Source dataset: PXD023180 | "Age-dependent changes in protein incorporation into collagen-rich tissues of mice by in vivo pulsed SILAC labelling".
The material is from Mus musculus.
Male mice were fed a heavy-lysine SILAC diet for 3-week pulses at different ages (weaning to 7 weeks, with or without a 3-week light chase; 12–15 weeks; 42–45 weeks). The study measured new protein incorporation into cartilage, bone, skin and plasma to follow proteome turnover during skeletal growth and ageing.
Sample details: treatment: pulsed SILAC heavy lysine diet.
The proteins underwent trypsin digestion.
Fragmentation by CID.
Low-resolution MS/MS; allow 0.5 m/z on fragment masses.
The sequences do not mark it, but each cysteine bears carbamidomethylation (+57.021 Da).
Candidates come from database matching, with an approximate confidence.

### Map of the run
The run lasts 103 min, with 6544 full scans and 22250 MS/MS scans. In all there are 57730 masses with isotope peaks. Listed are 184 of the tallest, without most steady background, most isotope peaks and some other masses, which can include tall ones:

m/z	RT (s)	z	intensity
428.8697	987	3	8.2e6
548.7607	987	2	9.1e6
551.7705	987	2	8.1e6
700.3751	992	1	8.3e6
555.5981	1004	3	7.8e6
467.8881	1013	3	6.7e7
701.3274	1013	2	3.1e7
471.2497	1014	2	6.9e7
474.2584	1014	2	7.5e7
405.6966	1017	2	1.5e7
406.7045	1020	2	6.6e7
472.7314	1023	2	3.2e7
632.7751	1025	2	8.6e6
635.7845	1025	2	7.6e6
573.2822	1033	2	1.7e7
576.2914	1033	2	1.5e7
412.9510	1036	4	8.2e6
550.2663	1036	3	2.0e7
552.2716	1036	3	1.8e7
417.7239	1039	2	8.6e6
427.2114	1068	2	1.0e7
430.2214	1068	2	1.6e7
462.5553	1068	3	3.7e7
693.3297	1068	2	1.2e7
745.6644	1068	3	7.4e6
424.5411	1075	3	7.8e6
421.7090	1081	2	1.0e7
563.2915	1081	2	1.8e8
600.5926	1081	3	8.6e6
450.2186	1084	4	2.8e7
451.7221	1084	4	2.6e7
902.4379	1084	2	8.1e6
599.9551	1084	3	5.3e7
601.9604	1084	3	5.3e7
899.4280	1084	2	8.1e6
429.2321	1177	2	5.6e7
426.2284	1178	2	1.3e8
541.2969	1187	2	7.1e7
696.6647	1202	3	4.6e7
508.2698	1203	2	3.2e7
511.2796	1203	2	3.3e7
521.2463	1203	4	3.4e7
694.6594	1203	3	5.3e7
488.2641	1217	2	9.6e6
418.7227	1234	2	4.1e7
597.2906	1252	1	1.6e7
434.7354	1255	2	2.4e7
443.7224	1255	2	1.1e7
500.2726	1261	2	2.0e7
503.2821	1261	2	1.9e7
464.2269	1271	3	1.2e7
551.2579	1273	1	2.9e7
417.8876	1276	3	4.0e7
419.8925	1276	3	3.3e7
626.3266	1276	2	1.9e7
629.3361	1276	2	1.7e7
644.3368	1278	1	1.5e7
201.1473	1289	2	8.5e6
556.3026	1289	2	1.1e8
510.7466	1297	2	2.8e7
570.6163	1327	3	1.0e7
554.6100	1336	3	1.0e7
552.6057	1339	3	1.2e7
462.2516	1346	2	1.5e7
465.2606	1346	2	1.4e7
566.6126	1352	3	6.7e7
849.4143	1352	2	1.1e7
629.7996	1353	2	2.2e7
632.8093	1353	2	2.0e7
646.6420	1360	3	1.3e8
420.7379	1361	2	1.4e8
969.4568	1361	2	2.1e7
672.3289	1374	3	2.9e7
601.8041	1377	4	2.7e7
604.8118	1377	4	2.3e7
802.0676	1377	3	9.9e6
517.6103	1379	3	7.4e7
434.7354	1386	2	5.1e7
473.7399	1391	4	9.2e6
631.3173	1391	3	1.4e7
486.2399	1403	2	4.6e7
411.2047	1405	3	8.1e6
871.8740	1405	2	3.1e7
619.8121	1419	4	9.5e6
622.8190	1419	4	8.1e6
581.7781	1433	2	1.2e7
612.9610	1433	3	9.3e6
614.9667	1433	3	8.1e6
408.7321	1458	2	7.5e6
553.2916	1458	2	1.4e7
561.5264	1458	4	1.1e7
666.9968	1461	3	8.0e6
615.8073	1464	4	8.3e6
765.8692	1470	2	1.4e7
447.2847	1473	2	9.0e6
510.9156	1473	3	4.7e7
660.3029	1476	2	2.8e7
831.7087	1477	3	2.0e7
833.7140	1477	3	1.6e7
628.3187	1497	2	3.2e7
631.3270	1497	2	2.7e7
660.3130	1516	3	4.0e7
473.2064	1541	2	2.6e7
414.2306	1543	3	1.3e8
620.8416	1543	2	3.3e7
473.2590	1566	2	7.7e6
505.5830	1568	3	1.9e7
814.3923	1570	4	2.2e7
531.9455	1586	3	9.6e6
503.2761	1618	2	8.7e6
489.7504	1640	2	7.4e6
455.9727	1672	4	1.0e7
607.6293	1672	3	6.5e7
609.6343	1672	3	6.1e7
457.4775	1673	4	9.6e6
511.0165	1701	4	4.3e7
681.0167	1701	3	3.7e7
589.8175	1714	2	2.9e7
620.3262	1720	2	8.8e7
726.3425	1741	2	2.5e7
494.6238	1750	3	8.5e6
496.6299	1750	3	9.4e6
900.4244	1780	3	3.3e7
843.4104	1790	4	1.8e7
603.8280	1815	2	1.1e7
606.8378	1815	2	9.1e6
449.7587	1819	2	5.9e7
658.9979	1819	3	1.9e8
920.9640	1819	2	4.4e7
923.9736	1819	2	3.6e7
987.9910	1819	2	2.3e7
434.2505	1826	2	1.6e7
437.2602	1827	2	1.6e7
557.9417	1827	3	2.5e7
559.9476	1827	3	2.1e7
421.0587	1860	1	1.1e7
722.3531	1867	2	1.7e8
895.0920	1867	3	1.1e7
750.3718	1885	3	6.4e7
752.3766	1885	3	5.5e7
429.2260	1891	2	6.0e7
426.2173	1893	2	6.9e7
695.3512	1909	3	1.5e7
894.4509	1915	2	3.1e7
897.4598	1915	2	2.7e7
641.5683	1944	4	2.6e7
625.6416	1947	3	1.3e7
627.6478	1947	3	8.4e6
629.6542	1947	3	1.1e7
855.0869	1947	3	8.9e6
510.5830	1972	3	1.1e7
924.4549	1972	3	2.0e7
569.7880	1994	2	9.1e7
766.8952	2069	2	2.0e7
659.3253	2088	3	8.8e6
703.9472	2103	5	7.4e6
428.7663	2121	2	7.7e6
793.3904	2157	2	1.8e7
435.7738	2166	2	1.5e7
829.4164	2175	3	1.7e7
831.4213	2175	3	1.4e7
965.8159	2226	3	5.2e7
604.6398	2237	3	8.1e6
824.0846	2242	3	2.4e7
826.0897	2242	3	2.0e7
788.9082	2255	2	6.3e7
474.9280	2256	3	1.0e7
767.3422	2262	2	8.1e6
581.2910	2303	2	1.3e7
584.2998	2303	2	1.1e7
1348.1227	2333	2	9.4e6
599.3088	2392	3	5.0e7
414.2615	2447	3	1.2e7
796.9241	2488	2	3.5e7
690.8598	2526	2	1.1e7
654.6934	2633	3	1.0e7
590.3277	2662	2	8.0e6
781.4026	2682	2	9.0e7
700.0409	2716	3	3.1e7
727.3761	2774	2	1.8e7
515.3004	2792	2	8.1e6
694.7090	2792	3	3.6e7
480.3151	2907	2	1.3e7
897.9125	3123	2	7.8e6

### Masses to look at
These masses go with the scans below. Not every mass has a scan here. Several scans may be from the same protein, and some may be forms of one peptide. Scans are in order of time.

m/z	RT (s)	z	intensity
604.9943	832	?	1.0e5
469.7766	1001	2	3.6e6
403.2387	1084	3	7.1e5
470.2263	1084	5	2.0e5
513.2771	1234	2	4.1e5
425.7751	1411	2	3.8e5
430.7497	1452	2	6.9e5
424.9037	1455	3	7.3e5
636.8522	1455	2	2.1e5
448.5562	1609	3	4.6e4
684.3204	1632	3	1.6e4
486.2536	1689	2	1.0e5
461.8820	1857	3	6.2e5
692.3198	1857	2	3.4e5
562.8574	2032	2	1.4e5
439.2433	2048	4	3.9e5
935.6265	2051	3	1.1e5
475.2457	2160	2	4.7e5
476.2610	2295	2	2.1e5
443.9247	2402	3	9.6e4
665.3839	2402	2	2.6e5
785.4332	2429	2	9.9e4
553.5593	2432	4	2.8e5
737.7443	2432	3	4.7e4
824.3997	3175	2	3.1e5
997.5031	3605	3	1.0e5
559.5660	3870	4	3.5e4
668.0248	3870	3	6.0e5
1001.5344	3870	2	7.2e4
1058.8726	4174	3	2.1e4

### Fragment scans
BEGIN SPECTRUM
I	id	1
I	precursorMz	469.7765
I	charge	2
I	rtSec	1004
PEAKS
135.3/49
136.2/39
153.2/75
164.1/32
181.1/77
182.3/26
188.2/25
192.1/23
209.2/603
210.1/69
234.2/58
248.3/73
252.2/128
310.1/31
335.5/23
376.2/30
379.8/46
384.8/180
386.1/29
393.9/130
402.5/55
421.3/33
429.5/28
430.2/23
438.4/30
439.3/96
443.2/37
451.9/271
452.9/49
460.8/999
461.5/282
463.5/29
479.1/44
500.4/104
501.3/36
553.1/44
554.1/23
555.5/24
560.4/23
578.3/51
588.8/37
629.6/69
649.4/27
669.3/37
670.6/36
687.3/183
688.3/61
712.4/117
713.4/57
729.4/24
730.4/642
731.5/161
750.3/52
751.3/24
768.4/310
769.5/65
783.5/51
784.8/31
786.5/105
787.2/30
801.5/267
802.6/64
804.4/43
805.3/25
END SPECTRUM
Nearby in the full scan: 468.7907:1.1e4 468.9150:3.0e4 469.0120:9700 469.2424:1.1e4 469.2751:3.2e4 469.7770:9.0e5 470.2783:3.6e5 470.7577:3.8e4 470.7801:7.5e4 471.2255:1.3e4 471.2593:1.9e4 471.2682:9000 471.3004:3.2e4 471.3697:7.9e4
Identified fragments:
parent-H2O++	460.8
y6	730.4
b2	209.2
b7-H2O	768.4
y7	801.5
b6	687.3
y6 M+1	731.5
b7++	393.9
y2	252.2
b7	786.5
y4	500.4
b4	439.3
a2	181.1
y1	153.2
y7 M+1	802.6
b6 M+1	688.3
y7-H2O	783.5
b6-H2O	669.3
y4 M+1	501.3
b4-H2O	421.3
Possible sequences:
- HATENK(+6)VK(+6) | near certain, 99%
From: Myosin-4 (Myh4, Q5SX39) (or a close relative)

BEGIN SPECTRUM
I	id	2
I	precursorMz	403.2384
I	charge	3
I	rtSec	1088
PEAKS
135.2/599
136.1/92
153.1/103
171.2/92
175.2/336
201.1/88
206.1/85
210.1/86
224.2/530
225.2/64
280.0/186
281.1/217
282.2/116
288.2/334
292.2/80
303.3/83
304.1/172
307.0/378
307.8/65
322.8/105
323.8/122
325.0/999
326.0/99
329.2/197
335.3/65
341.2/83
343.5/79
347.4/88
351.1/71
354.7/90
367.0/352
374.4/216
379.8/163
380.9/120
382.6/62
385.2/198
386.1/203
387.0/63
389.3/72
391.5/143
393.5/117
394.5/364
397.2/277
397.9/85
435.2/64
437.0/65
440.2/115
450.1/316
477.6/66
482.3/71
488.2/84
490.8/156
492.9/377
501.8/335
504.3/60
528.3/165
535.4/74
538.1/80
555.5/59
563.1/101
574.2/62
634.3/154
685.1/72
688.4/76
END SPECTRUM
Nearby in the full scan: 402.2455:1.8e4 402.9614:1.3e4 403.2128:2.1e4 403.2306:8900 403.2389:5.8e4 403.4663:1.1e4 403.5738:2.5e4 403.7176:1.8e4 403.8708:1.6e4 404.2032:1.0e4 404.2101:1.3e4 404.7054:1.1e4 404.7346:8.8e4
Identified fragments:
y1-H2O	135.2
y2	224.2
a3	307.0
b9++	492.9
y9++	501.8
b4	450.1
b10++	528.3
y7++ or y10+++	379.8
b6	634.3
y4	440.2
y1	153.1
b5	563.1
b2	206.1
y5	574.2
Possible sequences:
- AK(+6)EDLAK(+6)SEAK(+6) | near certain, 99%
From: Myosin-4 (Myh4, Q5SX39)

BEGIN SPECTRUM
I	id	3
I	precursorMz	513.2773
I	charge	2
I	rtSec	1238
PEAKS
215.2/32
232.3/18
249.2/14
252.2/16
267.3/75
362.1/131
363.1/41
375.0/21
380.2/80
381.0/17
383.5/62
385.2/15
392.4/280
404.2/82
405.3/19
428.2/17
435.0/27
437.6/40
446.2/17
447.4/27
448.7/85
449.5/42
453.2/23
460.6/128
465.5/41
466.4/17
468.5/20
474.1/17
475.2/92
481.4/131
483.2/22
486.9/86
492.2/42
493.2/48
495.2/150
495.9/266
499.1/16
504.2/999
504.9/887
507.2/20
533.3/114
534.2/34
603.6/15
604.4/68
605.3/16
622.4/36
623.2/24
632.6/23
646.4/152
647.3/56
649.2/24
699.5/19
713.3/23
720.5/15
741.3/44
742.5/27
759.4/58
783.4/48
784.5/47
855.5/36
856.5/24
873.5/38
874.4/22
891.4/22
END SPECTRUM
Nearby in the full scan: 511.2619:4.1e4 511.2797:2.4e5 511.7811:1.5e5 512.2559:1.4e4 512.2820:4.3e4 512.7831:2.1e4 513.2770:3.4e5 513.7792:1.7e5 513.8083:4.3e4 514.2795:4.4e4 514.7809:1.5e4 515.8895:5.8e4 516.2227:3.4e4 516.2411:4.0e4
Identified fragments:
parent-H2O++	504.2
y6++	392.4
y5	646.4
b3-H2O	362.1
y4	533.3
y7++	448.7
y3	404.2
b3	380.2
b5-H2O	604.4
b6	759.4
y5 M+1	647.3
y6	783.4
b4	493.2
b6-H2O	741.3
b7	873.5
b5	622.4
y4 M+1	534.2
a2	215.2
b6-H2O M+1	742.5
b7 M+1	874.4
y3 M+1	405.3
b3 M+1	381.0
b5-H2O M+1	605.3
Possible sequences:
- EIHLEHNK(+6) | near certain, 99%
From: Asporin (Aspn, Q99MQ4)

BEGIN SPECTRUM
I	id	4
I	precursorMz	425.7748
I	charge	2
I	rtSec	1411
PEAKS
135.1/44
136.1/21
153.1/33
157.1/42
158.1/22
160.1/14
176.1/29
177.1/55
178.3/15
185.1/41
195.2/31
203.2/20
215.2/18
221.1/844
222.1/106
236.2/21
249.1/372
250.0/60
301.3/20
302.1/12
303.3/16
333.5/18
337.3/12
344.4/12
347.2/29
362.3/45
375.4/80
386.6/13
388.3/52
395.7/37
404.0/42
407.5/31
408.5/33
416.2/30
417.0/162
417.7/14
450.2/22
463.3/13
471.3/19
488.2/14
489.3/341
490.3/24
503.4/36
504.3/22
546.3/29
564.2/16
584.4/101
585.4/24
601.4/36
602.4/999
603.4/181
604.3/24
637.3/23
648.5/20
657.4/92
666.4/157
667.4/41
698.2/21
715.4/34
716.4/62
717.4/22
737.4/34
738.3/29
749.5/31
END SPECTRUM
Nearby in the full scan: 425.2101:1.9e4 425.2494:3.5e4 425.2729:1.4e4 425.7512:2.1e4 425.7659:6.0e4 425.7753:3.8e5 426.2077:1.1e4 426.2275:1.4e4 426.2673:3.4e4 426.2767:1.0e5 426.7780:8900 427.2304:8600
Identified fragments:
y5	602.4
a2	221.1
b2	249.1
y4	489.3
y5 M+1	603.4
parent-H2O++	417.0
y5-H2O	584.4
y6++	375.4
y3	388.3
b3	362.3
y1	153.1
y6	749.5
b5-H2O	546.3
y4 M+1	490.3
b5	564.2
Possible sequences:
- TFLTTK(+6)K(+6) | near certain, 99%
From: Asporin (Aspn, Q99MQ4)

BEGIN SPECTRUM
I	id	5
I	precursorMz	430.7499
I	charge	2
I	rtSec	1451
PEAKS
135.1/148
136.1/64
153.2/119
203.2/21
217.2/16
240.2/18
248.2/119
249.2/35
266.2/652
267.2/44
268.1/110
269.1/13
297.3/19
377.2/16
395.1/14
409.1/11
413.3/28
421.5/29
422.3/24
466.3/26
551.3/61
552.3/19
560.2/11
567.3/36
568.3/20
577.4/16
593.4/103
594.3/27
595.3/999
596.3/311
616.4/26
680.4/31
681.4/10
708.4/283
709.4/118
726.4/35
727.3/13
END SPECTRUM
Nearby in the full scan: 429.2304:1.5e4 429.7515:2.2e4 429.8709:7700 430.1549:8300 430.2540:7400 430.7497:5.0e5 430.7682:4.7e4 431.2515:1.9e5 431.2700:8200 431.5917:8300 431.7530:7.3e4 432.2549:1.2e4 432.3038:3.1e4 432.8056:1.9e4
Identified fragments:
y5 or b5	595.3
y2	266.2
b6	708.4
y1-H2O	135.1
y1	153.2
y2-H2O or b2-H2O	248.2
b6 M+1	709.4
a5	567.3
a6	680.4
y4	466.3
Possible sequences:
- HQETVIK(+6) | near certain, 98%
From: DNA excision repair protein ERCC-6-like 2 (Ercc6l2, Q9JIM3)

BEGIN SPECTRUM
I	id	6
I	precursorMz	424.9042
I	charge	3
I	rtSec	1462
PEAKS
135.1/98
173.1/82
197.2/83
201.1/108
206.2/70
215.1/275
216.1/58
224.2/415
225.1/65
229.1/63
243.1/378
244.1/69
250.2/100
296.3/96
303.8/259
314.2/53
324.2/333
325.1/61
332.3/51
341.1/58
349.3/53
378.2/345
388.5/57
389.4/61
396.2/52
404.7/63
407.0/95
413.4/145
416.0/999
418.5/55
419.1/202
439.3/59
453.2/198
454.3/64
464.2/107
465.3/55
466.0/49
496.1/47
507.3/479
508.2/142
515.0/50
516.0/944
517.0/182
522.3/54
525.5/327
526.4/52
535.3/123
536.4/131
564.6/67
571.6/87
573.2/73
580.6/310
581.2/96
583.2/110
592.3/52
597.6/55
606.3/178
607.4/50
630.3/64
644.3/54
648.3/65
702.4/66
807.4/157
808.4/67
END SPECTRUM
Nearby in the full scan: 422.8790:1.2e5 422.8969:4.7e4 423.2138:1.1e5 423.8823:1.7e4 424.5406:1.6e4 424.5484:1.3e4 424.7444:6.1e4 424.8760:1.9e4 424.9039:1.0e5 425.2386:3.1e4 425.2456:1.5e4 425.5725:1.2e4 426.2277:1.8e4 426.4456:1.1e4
Identified fragments:
y7++	416.0
y9++	516.0
y2	224.2
b2	243.1
b9++	525.5
y10++	580.6
a2	215.1
parent-H2O+++	419.1
y5	583.2
y1-H2O	135.1
b3	314.2
Possible sequences:
- IEAQNK(+6)PFDAK(+6) | near certain, 98%
From: Myosin-4 (Myh4, Q5SX39) (or a close relative)

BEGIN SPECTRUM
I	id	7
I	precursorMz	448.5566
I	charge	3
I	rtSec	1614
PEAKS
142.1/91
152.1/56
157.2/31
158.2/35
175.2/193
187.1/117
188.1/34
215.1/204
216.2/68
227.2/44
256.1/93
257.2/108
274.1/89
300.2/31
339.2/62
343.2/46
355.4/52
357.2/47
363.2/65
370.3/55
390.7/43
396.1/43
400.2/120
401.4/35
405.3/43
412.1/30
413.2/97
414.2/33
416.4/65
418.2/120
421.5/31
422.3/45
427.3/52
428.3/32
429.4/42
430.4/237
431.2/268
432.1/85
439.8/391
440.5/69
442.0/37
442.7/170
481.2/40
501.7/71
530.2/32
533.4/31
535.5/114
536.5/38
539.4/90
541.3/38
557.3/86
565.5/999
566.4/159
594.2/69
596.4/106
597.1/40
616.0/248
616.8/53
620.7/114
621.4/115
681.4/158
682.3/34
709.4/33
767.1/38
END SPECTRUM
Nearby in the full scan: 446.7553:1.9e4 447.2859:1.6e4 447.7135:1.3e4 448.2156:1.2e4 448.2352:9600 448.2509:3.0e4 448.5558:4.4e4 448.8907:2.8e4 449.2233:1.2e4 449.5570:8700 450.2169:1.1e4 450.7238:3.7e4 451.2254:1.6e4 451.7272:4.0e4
Identified fragments:
y10++	565.5
y11++	616.0
b2	215.1
a2	187.1
b11++	596.4
b4	343.2
y2	300.2
Possible sequences:
- LTGAVMHYGNM(ox)K(+6) | very likely, 90%
- LTGAVM(ox)HYGNMK(+6) | long shot, 10%
From: Myosin-4 (Myh4, Q5SX39) (or a close relative)

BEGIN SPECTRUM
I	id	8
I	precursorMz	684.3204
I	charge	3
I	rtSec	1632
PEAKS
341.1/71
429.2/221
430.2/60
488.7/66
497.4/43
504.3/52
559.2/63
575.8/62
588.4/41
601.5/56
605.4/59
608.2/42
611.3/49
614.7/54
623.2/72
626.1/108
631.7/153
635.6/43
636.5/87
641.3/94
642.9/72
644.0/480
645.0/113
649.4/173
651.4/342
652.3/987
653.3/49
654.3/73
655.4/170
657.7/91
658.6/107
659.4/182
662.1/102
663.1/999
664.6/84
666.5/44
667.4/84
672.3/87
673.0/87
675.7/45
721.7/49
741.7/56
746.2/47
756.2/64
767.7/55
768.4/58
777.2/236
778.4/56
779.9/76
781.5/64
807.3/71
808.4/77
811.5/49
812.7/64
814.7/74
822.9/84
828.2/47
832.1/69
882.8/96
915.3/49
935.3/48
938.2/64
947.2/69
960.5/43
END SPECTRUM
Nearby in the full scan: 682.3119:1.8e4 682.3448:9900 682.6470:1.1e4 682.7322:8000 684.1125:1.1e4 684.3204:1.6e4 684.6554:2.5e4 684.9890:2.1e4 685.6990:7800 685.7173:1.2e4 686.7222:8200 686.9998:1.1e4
Identified fragments:
b6	652.3
y3	429.2
y16+++ or y5-H2O	655.4
y15+++	631.7
y14++	882.8
y13-H2O++	822.9
y6	807.3
y3 M+1	430.2
b6 M+1	653.3
Possible sequences:
- SAETEK(+6)EM(ox)ANMK(+6)EDFEK(+6) | toss-up, 60%
- SAETEK(+6)EMANM(ox)K(+6)EDFEK(+6) | toss-up, 40%
From: Myosin-4 (Myh4, Q5SX39)

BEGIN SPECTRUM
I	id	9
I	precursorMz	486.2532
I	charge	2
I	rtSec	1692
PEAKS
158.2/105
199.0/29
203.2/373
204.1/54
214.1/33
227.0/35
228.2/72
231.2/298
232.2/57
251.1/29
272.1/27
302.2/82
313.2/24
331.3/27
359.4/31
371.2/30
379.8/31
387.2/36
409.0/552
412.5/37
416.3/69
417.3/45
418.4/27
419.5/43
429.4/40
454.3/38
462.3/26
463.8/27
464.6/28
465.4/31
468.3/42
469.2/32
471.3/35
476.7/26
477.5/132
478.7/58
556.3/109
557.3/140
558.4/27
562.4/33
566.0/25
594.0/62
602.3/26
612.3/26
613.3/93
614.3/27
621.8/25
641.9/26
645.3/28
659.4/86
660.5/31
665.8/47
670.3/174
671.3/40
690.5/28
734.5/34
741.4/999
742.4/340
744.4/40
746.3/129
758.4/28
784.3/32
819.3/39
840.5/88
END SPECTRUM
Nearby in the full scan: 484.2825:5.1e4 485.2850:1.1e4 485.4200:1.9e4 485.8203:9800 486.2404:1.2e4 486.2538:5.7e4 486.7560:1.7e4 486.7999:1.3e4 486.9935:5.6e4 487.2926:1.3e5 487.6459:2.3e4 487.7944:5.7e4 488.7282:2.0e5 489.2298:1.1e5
Identified fragments:
y6	741.4
a2	203.2
y6 M+1	742.4
b2	231.2
y5	670.3
y4	557.3
parent-H2O++	477.5
y7	840.5
b3	302.2
y5 M+1	671.3
b7	819.3
a4	387.2
b5	562.4
y4 M+1	558.4
Possible sequences:
- MVALM(ox)QEK(+6) | near certain, 99%
From: Myosin-4 (Myh4, Q5SX39) (or a close relative)

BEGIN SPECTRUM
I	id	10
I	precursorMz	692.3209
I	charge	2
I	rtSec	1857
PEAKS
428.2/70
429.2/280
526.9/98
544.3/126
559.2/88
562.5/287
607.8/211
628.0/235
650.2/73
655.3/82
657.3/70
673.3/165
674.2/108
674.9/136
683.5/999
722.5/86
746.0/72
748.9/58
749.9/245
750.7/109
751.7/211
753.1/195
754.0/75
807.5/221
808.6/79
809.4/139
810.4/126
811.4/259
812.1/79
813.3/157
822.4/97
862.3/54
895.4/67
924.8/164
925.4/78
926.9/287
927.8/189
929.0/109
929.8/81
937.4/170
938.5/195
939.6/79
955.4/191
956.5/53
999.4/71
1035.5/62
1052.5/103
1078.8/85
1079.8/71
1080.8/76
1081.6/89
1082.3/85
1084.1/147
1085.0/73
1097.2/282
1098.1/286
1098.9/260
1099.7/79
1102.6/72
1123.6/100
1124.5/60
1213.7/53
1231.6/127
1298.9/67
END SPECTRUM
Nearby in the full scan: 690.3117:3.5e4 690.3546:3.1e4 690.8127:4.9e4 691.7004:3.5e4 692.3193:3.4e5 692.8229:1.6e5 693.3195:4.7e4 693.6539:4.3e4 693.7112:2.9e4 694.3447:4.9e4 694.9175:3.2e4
Identified fragments:
parent-H2O++	683.5
y9++	562.5
y3	429.2
y10++	628.0
y6	807.5
y7	938.5
b8	955.4
b8-H2O	937.4
y5	673.3
b10	1231.6
y4	544.3
y8	1052.5
y9	1123.6
y8++	526.9
b7-H2O	822.4
b5-H2O	559.2
y5-H2O	655.3
y7 M+1	939.6
y6 M+1	808.6
b9	1102.6
b4-H2O	428.2
y8-NH3	1035.5
y9 M+1	1124.5
b8 M+1	956.5
Possible sequences:
- EMANMK(+6)EDFEK(+6) | near certain, 99%
From: Myosin-4 (Myh4, Q5SX39)

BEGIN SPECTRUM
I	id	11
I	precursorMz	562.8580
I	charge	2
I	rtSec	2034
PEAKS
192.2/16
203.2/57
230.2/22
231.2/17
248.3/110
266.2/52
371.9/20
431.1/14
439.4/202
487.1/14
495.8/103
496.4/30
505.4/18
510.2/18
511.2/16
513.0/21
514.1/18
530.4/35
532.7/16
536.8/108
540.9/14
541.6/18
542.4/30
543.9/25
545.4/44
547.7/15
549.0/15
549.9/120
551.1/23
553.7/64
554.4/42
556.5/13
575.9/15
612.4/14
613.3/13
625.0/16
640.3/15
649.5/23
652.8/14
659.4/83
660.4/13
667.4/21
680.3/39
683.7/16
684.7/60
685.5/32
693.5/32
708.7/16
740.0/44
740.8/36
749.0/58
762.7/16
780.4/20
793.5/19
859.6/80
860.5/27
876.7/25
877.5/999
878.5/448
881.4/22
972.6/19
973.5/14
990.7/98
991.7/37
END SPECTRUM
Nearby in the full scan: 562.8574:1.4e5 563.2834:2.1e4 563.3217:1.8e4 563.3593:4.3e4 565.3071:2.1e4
Identified fragments:
y8	877.5
y8 M+1	878.5
y8++	439.4
b2	248.3
y9++	495.8
y9	990.7
y2	266.2
y9 M+1	991.7
y6	693.5
b2-H2O	230.2
y7	780.4
Possible sequences:
- K(+6)IPSGLQELK(+6) | near certain, 99%
From: Asporin (Aspn, Q99MQ4)

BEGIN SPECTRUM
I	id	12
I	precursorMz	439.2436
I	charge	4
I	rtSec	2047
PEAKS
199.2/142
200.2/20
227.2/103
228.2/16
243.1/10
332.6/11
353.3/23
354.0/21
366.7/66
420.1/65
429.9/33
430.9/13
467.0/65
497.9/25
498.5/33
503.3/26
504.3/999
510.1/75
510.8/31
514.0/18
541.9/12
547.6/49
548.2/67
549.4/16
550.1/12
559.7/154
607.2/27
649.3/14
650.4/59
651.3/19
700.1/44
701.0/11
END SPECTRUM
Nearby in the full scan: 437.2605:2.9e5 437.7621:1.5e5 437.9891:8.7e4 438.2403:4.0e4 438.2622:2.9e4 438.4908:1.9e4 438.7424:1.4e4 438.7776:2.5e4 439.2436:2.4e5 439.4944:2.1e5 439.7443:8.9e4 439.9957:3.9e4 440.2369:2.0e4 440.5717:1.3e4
Identified fragments:
a2	199.2
b2	227.2
y12++	700.1
y10++	607.2
Possible sequences:
- LLEGEDAHLTQYK(+6)PK(+6) | toss-up, 45%
- something unlisted | toss-up, 55%
From: Keratin, type I cytoskeletal 17 (Krt17, Q9QWL7) (or a close relative), if the peptide is right

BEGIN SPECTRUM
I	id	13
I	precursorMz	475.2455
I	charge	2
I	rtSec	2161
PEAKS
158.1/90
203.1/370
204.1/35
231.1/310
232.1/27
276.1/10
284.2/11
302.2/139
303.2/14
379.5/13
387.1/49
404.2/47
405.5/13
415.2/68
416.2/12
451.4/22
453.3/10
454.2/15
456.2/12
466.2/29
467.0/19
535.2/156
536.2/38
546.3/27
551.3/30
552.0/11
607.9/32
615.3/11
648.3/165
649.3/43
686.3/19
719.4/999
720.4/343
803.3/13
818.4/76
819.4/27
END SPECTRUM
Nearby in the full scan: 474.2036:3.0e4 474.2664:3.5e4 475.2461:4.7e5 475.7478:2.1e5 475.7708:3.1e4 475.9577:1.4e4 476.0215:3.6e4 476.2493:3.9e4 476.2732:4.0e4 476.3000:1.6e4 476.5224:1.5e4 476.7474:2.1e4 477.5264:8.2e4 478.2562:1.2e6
Compared with scan 9, the neutral mass is about 22.02 Da lighter. The peaks in common include that scan's b2 and b3. Shifted by that mass: scan 9's y4 to 535.2, y5 to 648.3, y6 to 719.4, y7 to 818.4.
Identified fragments:
y6	719.4
a2	203.1
y6 M+1	720.4
b2	231.1
y5	648.3
y4	535.2
b3	302.2
y7	818.4
b4	415.2
y3	404.2
y5 M+1	649.3
y4 M+1	536.2
parent-H2O++	466.2
y7 M+1	819.4
b5	546.3
b4 M+1	416.2
y2	276.1
Possible sequences:
- MVALMQEK | near certain, 99%
From: Myosin-4 (Myh4, Q5SX39) (or a close relative)

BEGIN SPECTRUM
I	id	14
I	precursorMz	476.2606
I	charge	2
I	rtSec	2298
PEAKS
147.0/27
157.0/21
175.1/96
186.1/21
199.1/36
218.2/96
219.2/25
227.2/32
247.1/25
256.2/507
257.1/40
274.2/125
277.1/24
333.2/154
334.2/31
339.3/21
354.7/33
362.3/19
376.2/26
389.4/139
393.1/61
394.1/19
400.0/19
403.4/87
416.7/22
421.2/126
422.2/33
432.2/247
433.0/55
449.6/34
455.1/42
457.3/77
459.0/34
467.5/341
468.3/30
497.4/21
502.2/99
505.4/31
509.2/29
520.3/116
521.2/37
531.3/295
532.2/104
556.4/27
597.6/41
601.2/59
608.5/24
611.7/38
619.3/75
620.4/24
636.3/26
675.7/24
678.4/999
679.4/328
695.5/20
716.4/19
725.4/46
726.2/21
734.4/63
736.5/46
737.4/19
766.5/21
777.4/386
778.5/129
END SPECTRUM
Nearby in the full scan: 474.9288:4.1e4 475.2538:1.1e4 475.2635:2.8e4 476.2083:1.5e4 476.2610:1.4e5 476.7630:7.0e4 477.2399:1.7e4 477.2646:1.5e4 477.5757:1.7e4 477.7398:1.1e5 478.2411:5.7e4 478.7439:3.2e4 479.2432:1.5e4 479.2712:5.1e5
Identified fragments:
y6	678.4
b3-H2O	256.2
y7	777.4
parent-H2O++	467.5
y6 M+1	679.4
y5	531.3
y4	432.2
y3	333.2
y7++	389.4
y7 M+1	778.5
b4	421.2
b3	274.2
b5	520.3
y5 M+1	532.2
b5-H2O	502.2
y2	218.2
b2	175.1
b6	619.3
b7	734.4
b6-H2O	601.2
y4 M+1	433.0
b5 M+1	521.2
b4 M+1	422.2
b6 M+1	620.4
b2-H2O	157.0
b7-H2O	716.4
Possible sequences:
- SSVFVVDAK | near certain, 99%
From: Myosin-4 (Myh4, Q5SX39) (or a close relative)

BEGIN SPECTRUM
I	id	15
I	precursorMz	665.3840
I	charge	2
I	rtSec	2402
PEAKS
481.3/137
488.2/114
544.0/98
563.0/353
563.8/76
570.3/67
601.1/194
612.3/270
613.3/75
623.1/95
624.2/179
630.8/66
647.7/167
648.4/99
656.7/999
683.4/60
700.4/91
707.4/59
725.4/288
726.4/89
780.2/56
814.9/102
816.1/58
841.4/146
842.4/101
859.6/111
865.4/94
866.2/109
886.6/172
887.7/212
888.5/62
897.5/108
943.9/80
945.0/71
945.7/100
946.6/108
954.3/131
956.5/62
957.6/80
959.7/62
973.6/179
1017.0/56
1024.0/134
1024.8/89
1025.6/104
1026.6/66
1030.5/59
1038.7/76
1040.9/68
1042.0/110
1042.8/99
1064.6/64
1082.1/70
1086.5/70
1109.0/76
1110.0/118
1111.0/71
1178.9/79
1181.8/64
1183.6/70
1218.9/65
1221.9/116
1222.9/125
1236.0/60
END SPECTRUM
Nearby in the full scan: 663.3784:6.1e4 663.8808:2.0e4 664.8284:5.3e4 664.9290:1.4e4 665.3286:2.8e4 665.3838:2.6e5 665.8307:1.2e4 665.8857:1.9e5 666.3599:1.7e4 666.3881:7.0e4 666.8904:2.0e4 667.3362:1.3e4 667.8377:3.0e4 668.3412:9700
Identified fragments:
parent-H2O++	656.7
y6	725.4
y5	612.3
y10++	601.1
y8	973.6
y4	481.3
y7	859.6
y9++	544.0
b6-H2O	700.4
y6 M+1	726.4
y5 M+1	613.3
y10-NH3	1183.6
b9	1064.6
y8-NH3	956.5
y6-H2O	707.4
Possible sequences:
- ENLNK(+6)LMTNLK(+6) | near certain, 99%
From: Myosin-4 (Myh4, Q5SX39) (or a close relative)

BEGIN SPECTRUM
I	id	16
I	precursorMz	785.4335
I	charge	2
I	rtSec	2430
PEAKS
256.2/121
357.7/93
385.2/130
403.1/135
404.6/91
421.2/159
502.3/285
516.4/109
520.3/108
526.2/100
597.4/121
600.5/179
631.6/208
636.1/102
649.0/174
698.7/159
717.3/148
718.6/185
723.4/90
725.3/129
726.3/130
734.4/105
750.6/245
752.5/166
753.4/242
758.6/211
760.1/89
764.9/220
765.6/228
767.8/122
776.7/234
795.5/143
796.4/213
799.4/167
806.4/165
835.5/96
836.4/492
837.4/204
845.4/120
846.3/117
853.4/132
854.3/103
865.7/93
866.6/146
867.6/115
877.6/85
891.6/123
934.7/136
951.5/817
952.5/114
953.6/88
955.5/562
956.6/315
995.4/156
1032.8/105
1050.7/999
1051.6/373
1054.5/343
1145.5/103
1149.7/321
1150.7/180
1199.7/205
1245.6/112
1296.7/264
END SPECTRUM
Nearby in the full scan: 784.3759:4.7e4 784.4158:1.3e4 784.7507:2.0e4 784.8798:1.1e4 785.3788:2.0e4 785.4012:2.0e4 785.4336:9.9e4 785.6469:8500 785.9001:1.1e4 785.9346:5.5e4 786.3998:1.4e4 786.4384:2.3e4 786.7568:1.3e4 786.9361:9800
Against scan 14, the neutral mass is about 618.35 Da heavier. Recurring here: that scan's b4, b5 and b7. Shifted by that mass: that scan's y2 to 836.4 (y7 here), y3 to 951.5 (y8 here), y4 to 1050.7 (y9 here), y5 to 1149.7 (y10 here), y6 to 1296.7 (y11 here).
Identified fragments:
y9	1050.7
y8	951.5
y7	836.4
y9 M+1	1051.6
y10	1149.7
y4 or b5-H2O	502.3
y11	1296.7
parent-H2O++	776.7
y6	765.6
y5	631.6
y7 M+1	837.4
y10 M+1	1150.7
y11++	649.0
b4	421.2
y12++	698.7
b4-H2O	403.1
b3-H2O	256.2
y8 M+1	952.5
b5	520.3
b7	734.4
Possible sequences:
- SSVFVVDAK(+6)ESYVK(+6) | near certain, 99%
From: Myosin-4 (Myh4, Q5SX39)

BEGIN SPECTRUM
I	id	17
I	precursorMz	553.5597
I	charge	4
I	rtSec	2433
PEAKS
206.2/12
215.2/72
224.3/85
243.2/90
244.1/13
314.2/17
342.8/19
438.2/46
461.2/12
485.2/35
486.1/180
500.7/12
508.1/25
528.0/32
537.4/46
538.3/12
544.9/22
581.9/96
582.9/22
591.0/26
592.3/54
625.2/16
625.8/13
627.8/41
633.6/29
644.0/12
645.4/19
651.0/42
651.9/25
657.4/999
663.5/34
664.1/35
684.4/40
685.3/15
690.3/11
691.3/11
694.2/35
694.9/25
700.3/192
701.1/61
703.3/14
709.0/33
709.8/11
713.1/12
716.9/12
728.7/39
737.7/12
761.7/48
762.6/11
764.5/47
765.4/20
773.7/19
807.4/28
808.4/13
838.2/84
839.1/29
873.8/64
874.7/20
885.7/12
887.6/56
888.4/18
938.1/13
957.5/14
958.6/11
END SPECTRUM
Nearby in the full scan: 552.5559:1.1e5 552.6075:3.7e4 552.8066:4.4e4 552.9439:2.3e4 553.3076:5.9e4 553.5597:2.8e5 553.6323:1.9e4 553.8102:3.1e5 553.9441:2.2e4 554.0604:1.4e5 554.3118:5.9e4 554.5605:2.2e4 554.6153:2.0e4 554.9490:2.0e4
Identified fragments:
y18+++	657.4
y19+++	700.3
y11++	581.9
b2	243.2
y2	224.3
b15++	838.2
a2	215.2
b16++	887.6
y14++	761.7
b14++	764.5
y4	438.2
y5	537.4
y6	684.4
y6 M+1	685.3
Possible sequences:
- IEAQNK(+6)PFDAK(+6)SSVFVVDAK(+6) | near certain, 99%
From: Myosin-4 (Myh4, Q5SX39) (or a close relative)

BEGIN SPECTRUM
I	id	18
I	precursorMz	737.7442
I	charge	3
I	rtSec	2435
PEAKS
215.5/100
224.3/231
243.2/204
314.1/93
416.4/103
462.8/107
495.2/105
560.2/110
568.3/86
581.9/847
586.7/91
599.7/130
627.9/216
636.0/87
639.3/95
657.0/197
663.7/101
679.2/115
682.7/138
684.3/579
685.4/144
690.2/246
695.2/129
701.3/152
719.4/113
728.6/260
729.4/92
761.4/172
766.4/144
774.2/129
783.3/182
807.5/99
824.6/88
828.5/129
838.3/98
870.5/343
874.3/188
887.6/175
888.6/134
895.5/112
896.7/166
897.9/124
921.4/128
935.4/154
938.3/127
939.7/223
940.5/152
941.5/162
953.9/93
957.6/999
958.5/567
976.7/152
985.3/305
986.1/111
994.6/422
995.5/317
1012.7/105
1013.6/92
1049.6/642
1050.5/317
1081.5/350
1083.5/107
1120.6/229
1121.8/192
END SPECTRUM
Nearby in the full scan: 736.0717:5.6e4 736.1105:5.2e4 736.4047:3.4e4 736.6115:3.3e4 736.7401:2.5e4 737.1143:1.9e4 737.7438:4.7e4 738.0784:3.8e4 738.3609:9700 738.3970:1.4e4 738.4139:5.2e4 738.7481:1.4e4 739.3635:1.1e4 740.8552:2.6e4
The same neutral mass as scan 17, in a different charge state and at about the same time. Shared peaks include scan 17's b2, b15++, b16++, y2, y6, y11++ and y14++.
Identified fragments:
y9	957.6
y11++	581.9
b9 or y19++	1049.6
y6	684.3
y9 M+1	958.5
b18++	994.6
y8	870.5
y18++	985.3
y2	224.3
b10	1120.6
b11++	627.9
b2	243.2
y7	783.3
b16++	887.6
y14++	761.4
y6 M+1	685.4
y7-NH3	766.4
y15++	828.5
b15++	838.3
y12++	639.3
b3	314.1
Possible sequences:
- IEAQNK(+6)PFDAK(+6)SSVFVVDAK(+6) | near certain, 99%
From: Myosin-4 (Myh4, Q5SX39) (or a close relative)

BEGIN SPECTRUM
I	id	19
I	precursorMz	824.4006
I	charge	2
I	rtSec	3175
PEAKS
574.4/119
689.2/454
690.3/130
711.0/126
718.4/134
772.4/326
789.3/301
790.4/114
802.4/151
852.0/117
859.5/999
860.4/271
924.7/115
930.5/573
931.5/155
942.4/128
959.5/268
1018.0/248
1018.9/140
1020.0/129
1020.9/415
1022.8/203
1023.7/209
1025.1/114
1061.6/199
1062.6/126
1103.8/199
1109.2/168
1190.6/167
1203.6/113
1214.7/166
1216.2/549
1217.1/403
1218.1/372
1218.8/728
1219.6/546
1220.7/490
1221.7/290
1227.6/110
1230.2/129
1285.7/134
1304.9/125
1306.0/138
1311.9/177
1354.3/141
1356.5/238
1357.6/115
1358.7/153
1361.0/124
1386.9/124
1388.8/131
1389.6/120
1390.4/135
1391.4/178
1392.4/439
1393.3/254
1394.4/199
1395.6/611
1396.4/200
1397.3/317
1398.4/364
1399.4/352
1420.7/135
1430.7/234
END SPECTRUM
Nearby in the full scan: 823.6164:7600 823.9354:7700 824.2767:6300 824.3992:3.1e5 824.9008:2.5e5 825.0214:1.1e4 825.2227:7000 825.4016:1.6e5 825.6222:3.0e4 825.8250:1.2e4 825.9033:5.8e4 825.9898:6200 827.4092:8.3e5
Identified fragments:
y8	859.5
y9	930.5
y6	689.2
b7-NH3	772.4
b7	789.3
y8 M+1	860.4
b9	959.5
b13	1430.7
y10	1061.6
y11	1190.6
y9 M+1	931.5
y7	802.4
y13	1420.7
b6	718.4
y6 M+1	690.3
b9-NH3	942.4
y13++	711.0
y10 M+1	1062.6
y5	574.4
b7 M+1	790.4
b11	1203.6
Possible sequences:
- NLTEEMAGLDENIAK | near certain, 99%
From: Myosin-4 (Myh4, Q5SX39) (or a close relative)

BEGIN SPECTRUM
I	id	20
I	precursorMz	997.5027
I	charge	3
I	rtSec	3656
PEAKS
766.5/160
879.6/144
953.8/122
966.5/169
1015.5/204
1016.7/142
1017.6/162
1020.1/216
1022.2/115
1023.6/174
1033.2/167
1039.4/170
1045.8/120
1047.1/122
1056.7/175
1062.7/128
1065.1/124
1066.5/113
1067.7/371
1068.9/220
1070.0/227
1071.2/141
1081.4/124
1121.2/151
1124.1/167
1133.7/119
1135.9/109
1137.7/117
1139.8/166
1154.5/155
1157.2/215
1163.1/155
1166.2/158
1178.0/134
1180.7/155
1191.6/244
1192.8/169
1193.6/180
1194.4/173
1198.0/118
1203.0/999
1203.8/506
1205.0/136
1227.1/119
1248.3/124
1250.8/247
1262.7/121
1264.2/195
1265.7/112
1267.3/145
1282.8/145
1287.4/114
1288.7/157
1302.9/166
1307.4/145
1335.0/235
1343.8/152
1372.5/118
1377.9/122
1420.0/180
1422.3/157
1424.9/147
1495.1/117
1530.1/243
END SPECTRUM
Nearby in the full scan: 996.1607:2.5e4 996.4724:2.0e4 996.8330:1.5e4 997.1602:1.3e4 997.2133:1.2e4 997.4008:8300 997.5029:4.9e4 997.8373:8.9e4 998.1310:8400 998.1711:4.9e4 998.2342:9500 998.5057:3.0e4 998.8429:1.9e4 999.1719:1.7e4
Identified fragments:
y23++	1203.0
y10	1067.7
y10 M+1	1068.9
b27++	1420.0
b20++	1056.7
y9	966.5
y25++	1302.9
y19++	1017.6
y7	766.5
y11	1180.7
y12	1343.8
y24++	1267.3
y8	879.6
Possible sequences:
- EEQAEPDGTEVADK(+6)AAYLTSLNSADLLK(+6) | very likely, 90%
From: Myosin-4 (Myh4, Q5SX39)

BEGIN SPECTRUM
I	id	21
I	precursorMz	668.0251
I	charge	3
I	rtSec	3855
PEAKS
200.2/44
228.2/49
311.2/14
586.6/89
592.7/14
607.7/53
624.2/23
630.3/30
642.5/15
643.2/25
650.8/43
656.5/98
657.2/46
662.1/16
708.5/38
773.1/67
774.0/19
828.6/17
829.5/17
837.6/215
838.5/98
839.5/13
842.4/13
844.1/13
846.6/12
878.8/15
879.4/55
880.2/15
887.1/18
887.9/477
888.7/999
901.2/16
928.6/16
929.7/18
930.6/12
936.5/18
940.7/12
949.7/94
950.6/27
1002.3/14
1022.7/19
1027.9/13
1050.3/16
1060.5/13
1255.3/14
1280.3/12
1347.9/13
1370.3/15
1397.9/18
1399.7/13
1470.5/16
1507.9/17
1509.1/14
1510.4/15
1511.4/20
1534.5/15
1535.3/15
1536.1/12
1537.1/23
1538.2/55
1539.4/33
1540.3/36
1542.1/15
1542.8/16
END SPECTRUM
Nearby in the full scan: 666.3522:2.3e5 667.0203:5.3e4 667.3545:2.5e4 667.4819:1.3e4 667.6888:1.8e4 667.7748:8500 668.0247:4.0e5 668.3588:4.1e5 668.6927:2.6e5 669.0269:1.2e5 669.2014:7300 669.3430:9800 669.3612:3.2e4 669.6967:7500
Identified fragments:
y16++	887.9
y15++	837.6
y16-H2O+++	586.6
y14++	773.1
y11++	607.7
b2	228.2
a2	200.2
y13++	708.5
y17+++	630.3
y12++	643.2
Possible sequences:
- NLTEEMAGLDENIAK(+6)LTK(+6) | very likely, 90%
From: Myosin-4 (Myh4, Q5SX39) (or a close relative)

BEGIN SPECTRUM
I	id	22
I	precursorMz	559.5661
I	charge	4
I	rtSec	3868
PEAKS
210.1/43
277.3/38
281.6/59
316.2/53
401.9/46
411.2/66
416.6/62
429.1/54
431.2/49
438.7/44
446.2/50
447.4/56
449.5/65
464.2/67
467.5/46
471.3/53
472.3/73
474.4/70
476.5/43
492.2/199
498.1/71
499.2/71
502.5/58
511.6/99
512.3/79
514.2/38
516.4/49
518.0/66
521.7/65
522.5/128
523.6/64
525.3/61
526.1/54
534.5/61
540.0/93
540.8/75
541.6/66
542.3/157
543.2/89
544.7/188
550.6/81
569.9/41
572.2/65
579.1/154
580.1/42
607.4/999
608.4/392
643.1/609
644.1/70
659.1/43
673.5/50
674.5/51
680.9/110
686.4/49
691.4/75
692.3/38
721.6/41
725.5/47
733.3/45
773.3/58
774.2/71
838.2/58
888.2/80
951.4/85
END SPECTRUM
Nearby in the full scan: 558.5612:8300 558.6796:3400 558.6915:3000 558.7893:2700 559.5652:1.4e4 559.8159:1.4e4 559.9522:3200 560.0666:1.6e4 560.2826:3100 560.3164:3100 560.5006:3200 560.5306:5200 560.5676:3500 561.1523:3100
Against scan 21, this peptide measures about 233.18 Da heavier. The peaks in common include scan 21's y11++, y12++ and y16++.
Identified fragments:
y11++	607.4
y12++	643.1
y10++	579.1
y9++	522.5
b9++	511.6
b10++	540.0
b8	951.4
y16++	888.2
b6	691.4
b6 M+1	692.3
Possible sequences:
- VK(+6)NLTEEMAGLDENIAK(+6)LTK(+6) | very likely, 90%
From: Myosin-4 (Myh4, Q5SX39) (or a close relative)

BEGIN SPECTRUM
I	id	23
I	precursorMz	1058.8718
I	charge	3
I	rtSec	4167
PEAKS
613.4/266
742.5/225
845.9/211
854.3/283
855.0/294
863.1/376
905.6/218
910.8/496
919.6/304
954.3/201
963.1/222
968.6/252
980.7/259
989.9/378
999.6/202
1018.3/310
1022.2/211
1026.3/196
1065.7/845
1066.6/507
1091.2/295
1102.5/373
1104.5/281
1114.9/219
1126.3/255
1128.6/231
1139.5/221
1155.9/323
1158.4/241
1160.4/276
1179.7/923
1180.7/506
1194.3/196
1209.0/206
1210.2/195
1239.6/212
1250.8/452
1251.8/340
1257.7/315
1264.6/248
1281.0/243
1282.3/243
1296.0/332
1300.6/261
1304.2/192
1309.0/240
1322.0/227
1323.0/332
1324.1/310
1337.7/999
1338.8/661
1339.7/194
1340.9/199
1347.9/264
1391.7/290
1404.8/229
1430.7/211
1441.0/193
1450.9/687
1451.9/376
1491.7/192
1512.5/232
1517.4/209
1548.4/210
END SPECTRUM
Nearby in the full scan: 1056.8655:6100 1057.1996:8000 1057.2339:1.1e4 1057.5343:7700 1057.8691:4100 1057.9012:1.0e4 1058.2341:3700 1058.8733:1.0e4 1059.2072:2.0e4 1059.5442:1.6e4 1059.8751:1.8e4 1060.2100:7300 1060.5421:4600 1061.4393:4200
Identified fragments:
y13	1337.7
y11	1179.7
y10	1065.7
y14	1450.9
y13 M+1	1338.8
y10 M+1	1066.6
y11 M+1	1180.7
y12	1250.8
b16++	863.1
y14 M+1	1451.9
y12 M+1	1251.8
b17++	919.6
y6	613.4
y24++	1300.6
y7	742.5
b18++	963.1
b12	1239.6
Possible sequences:
- EEATSGK(+6)MQGTLEDQIISANPLLEAFGNAK(+6) | very likely, 90%
From: Myosin-4 (Myh4, Q5SX39) (or a close relative)

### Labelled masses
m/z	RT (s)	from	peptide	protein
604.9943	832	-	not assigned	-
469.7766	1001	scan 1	HATENK(+6)VK(+6)	Myh4 (or a close relative)
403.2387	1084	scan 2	AK(+6)EDLAK(+6)SEAK(+6)	Myh4
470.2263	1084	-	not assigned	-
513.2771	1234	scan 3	EIHLEHNK(+6)	Aspn
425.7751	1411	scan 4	TFLTTK(+6)K(+6)	Aspn
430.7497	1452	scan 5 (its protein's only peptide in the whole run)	HQETVIK(+6)	Ercc6l2 (rests on one peptide)
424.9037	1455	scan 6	IEAQNK(+6)PFDAK(+6)	Myh4 (or a close relative)
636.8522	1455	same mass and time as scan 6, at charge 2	IEAQNK(+6)PFDAK(+6)	Myh4 (or a close relative)
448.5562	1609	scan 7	LTGAVMHYGNM(ox)K(+6) (site uncertain)	Myh4 (or a close relative)
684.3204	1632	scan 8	SAETEK(+6)EM(ox)ANMK(+6)EDFEK(+6) (site uncertain)	Myh4
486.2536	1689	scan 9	MVALM(ox)QEK(+6)	Myh4 (or a close relative)
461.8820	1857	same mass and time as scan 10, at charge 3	EMANMK(+6)EDFEK(+6)	Myh4
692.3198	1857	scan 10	EMANMK(+6)EDFEK(+6)	Myh4
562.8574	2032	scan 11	K(+6)IPSGLQELK(+6)	Aspn
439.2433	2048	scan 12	LLEGEDAHLTQYK(+6)PK(+6) (only a guess)	Krt17 (or a close relative), if the peptide is right
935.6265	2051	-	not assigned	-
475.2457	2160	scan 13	MVALMQEK	Myh4 (or a close relative)
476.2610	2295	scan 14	SSVFVVDAK	Myh4 (or a close relative)
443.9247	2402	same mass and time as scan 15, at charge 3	ENLNK(+6)LMTNLK(+6)	Myh4 (or a close relative)
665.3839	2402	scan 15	ENLNK(+6)LMTNLK(+6)	Myh4 (or a close relative)
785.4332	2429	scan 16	SSVFVVDAK(+6)ESYVK(+6)	Myh4
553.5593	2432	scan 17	IEAQNK(+6)PFDAK(+6)SSVFVVDAK(+6)	Myh4 (or a close relative)
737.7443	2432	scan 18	IEAQNK(+6)PFDAK(+6)SSVFVVDAK(+6)	Myh4 (or a close relative)
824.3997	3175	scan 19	NLTEEMAGLDENIAK	Myh4 (or a close relative)
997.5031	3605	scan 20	EEQAEPDGTEVADK(+6)AAYLTSLNSADLLK(+6)	Myh4
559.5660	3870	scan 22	VK(+6)NLTEEMAGLDENIAK(+6)LTK(+6)	Myh4 (or a close relative)
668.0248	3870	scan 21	NLTEEMAGLDENIAK(+6)LTK(+6)	Myh4 (or a close relative)
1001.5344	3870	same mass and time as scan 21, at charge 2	NLTEEMAGLDENIAK(+6)LTK(+6)	Myh4 (or a close relative)
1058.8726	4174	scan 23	EEATSGK(+6)MQGTLEDQIISANPLLEAFGNAK(+6)	Myh4 (or a close relative)

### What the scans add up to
- Scans 1, 2, 6, 7, 8, 9, 10, 13, 14, 15, 16, 17, 18, 19, 20, 21, 22 and 23: 16 peptides of Myosin-4 (Myh4, Q5SX39). These scans cover residues 25-49, 208-237, 355-366, 373-400, 657-667, 846-873, 881-888 and 973-998 of its 1939 residues. 11 of the peptides could also come from a close relative.
- Scans 3, 4 and 11: 3 peptides of Asporin (Aspn, Q99MQ4). These scans cover residues 138-144, 286-293 and 296-305 of its 373 residues.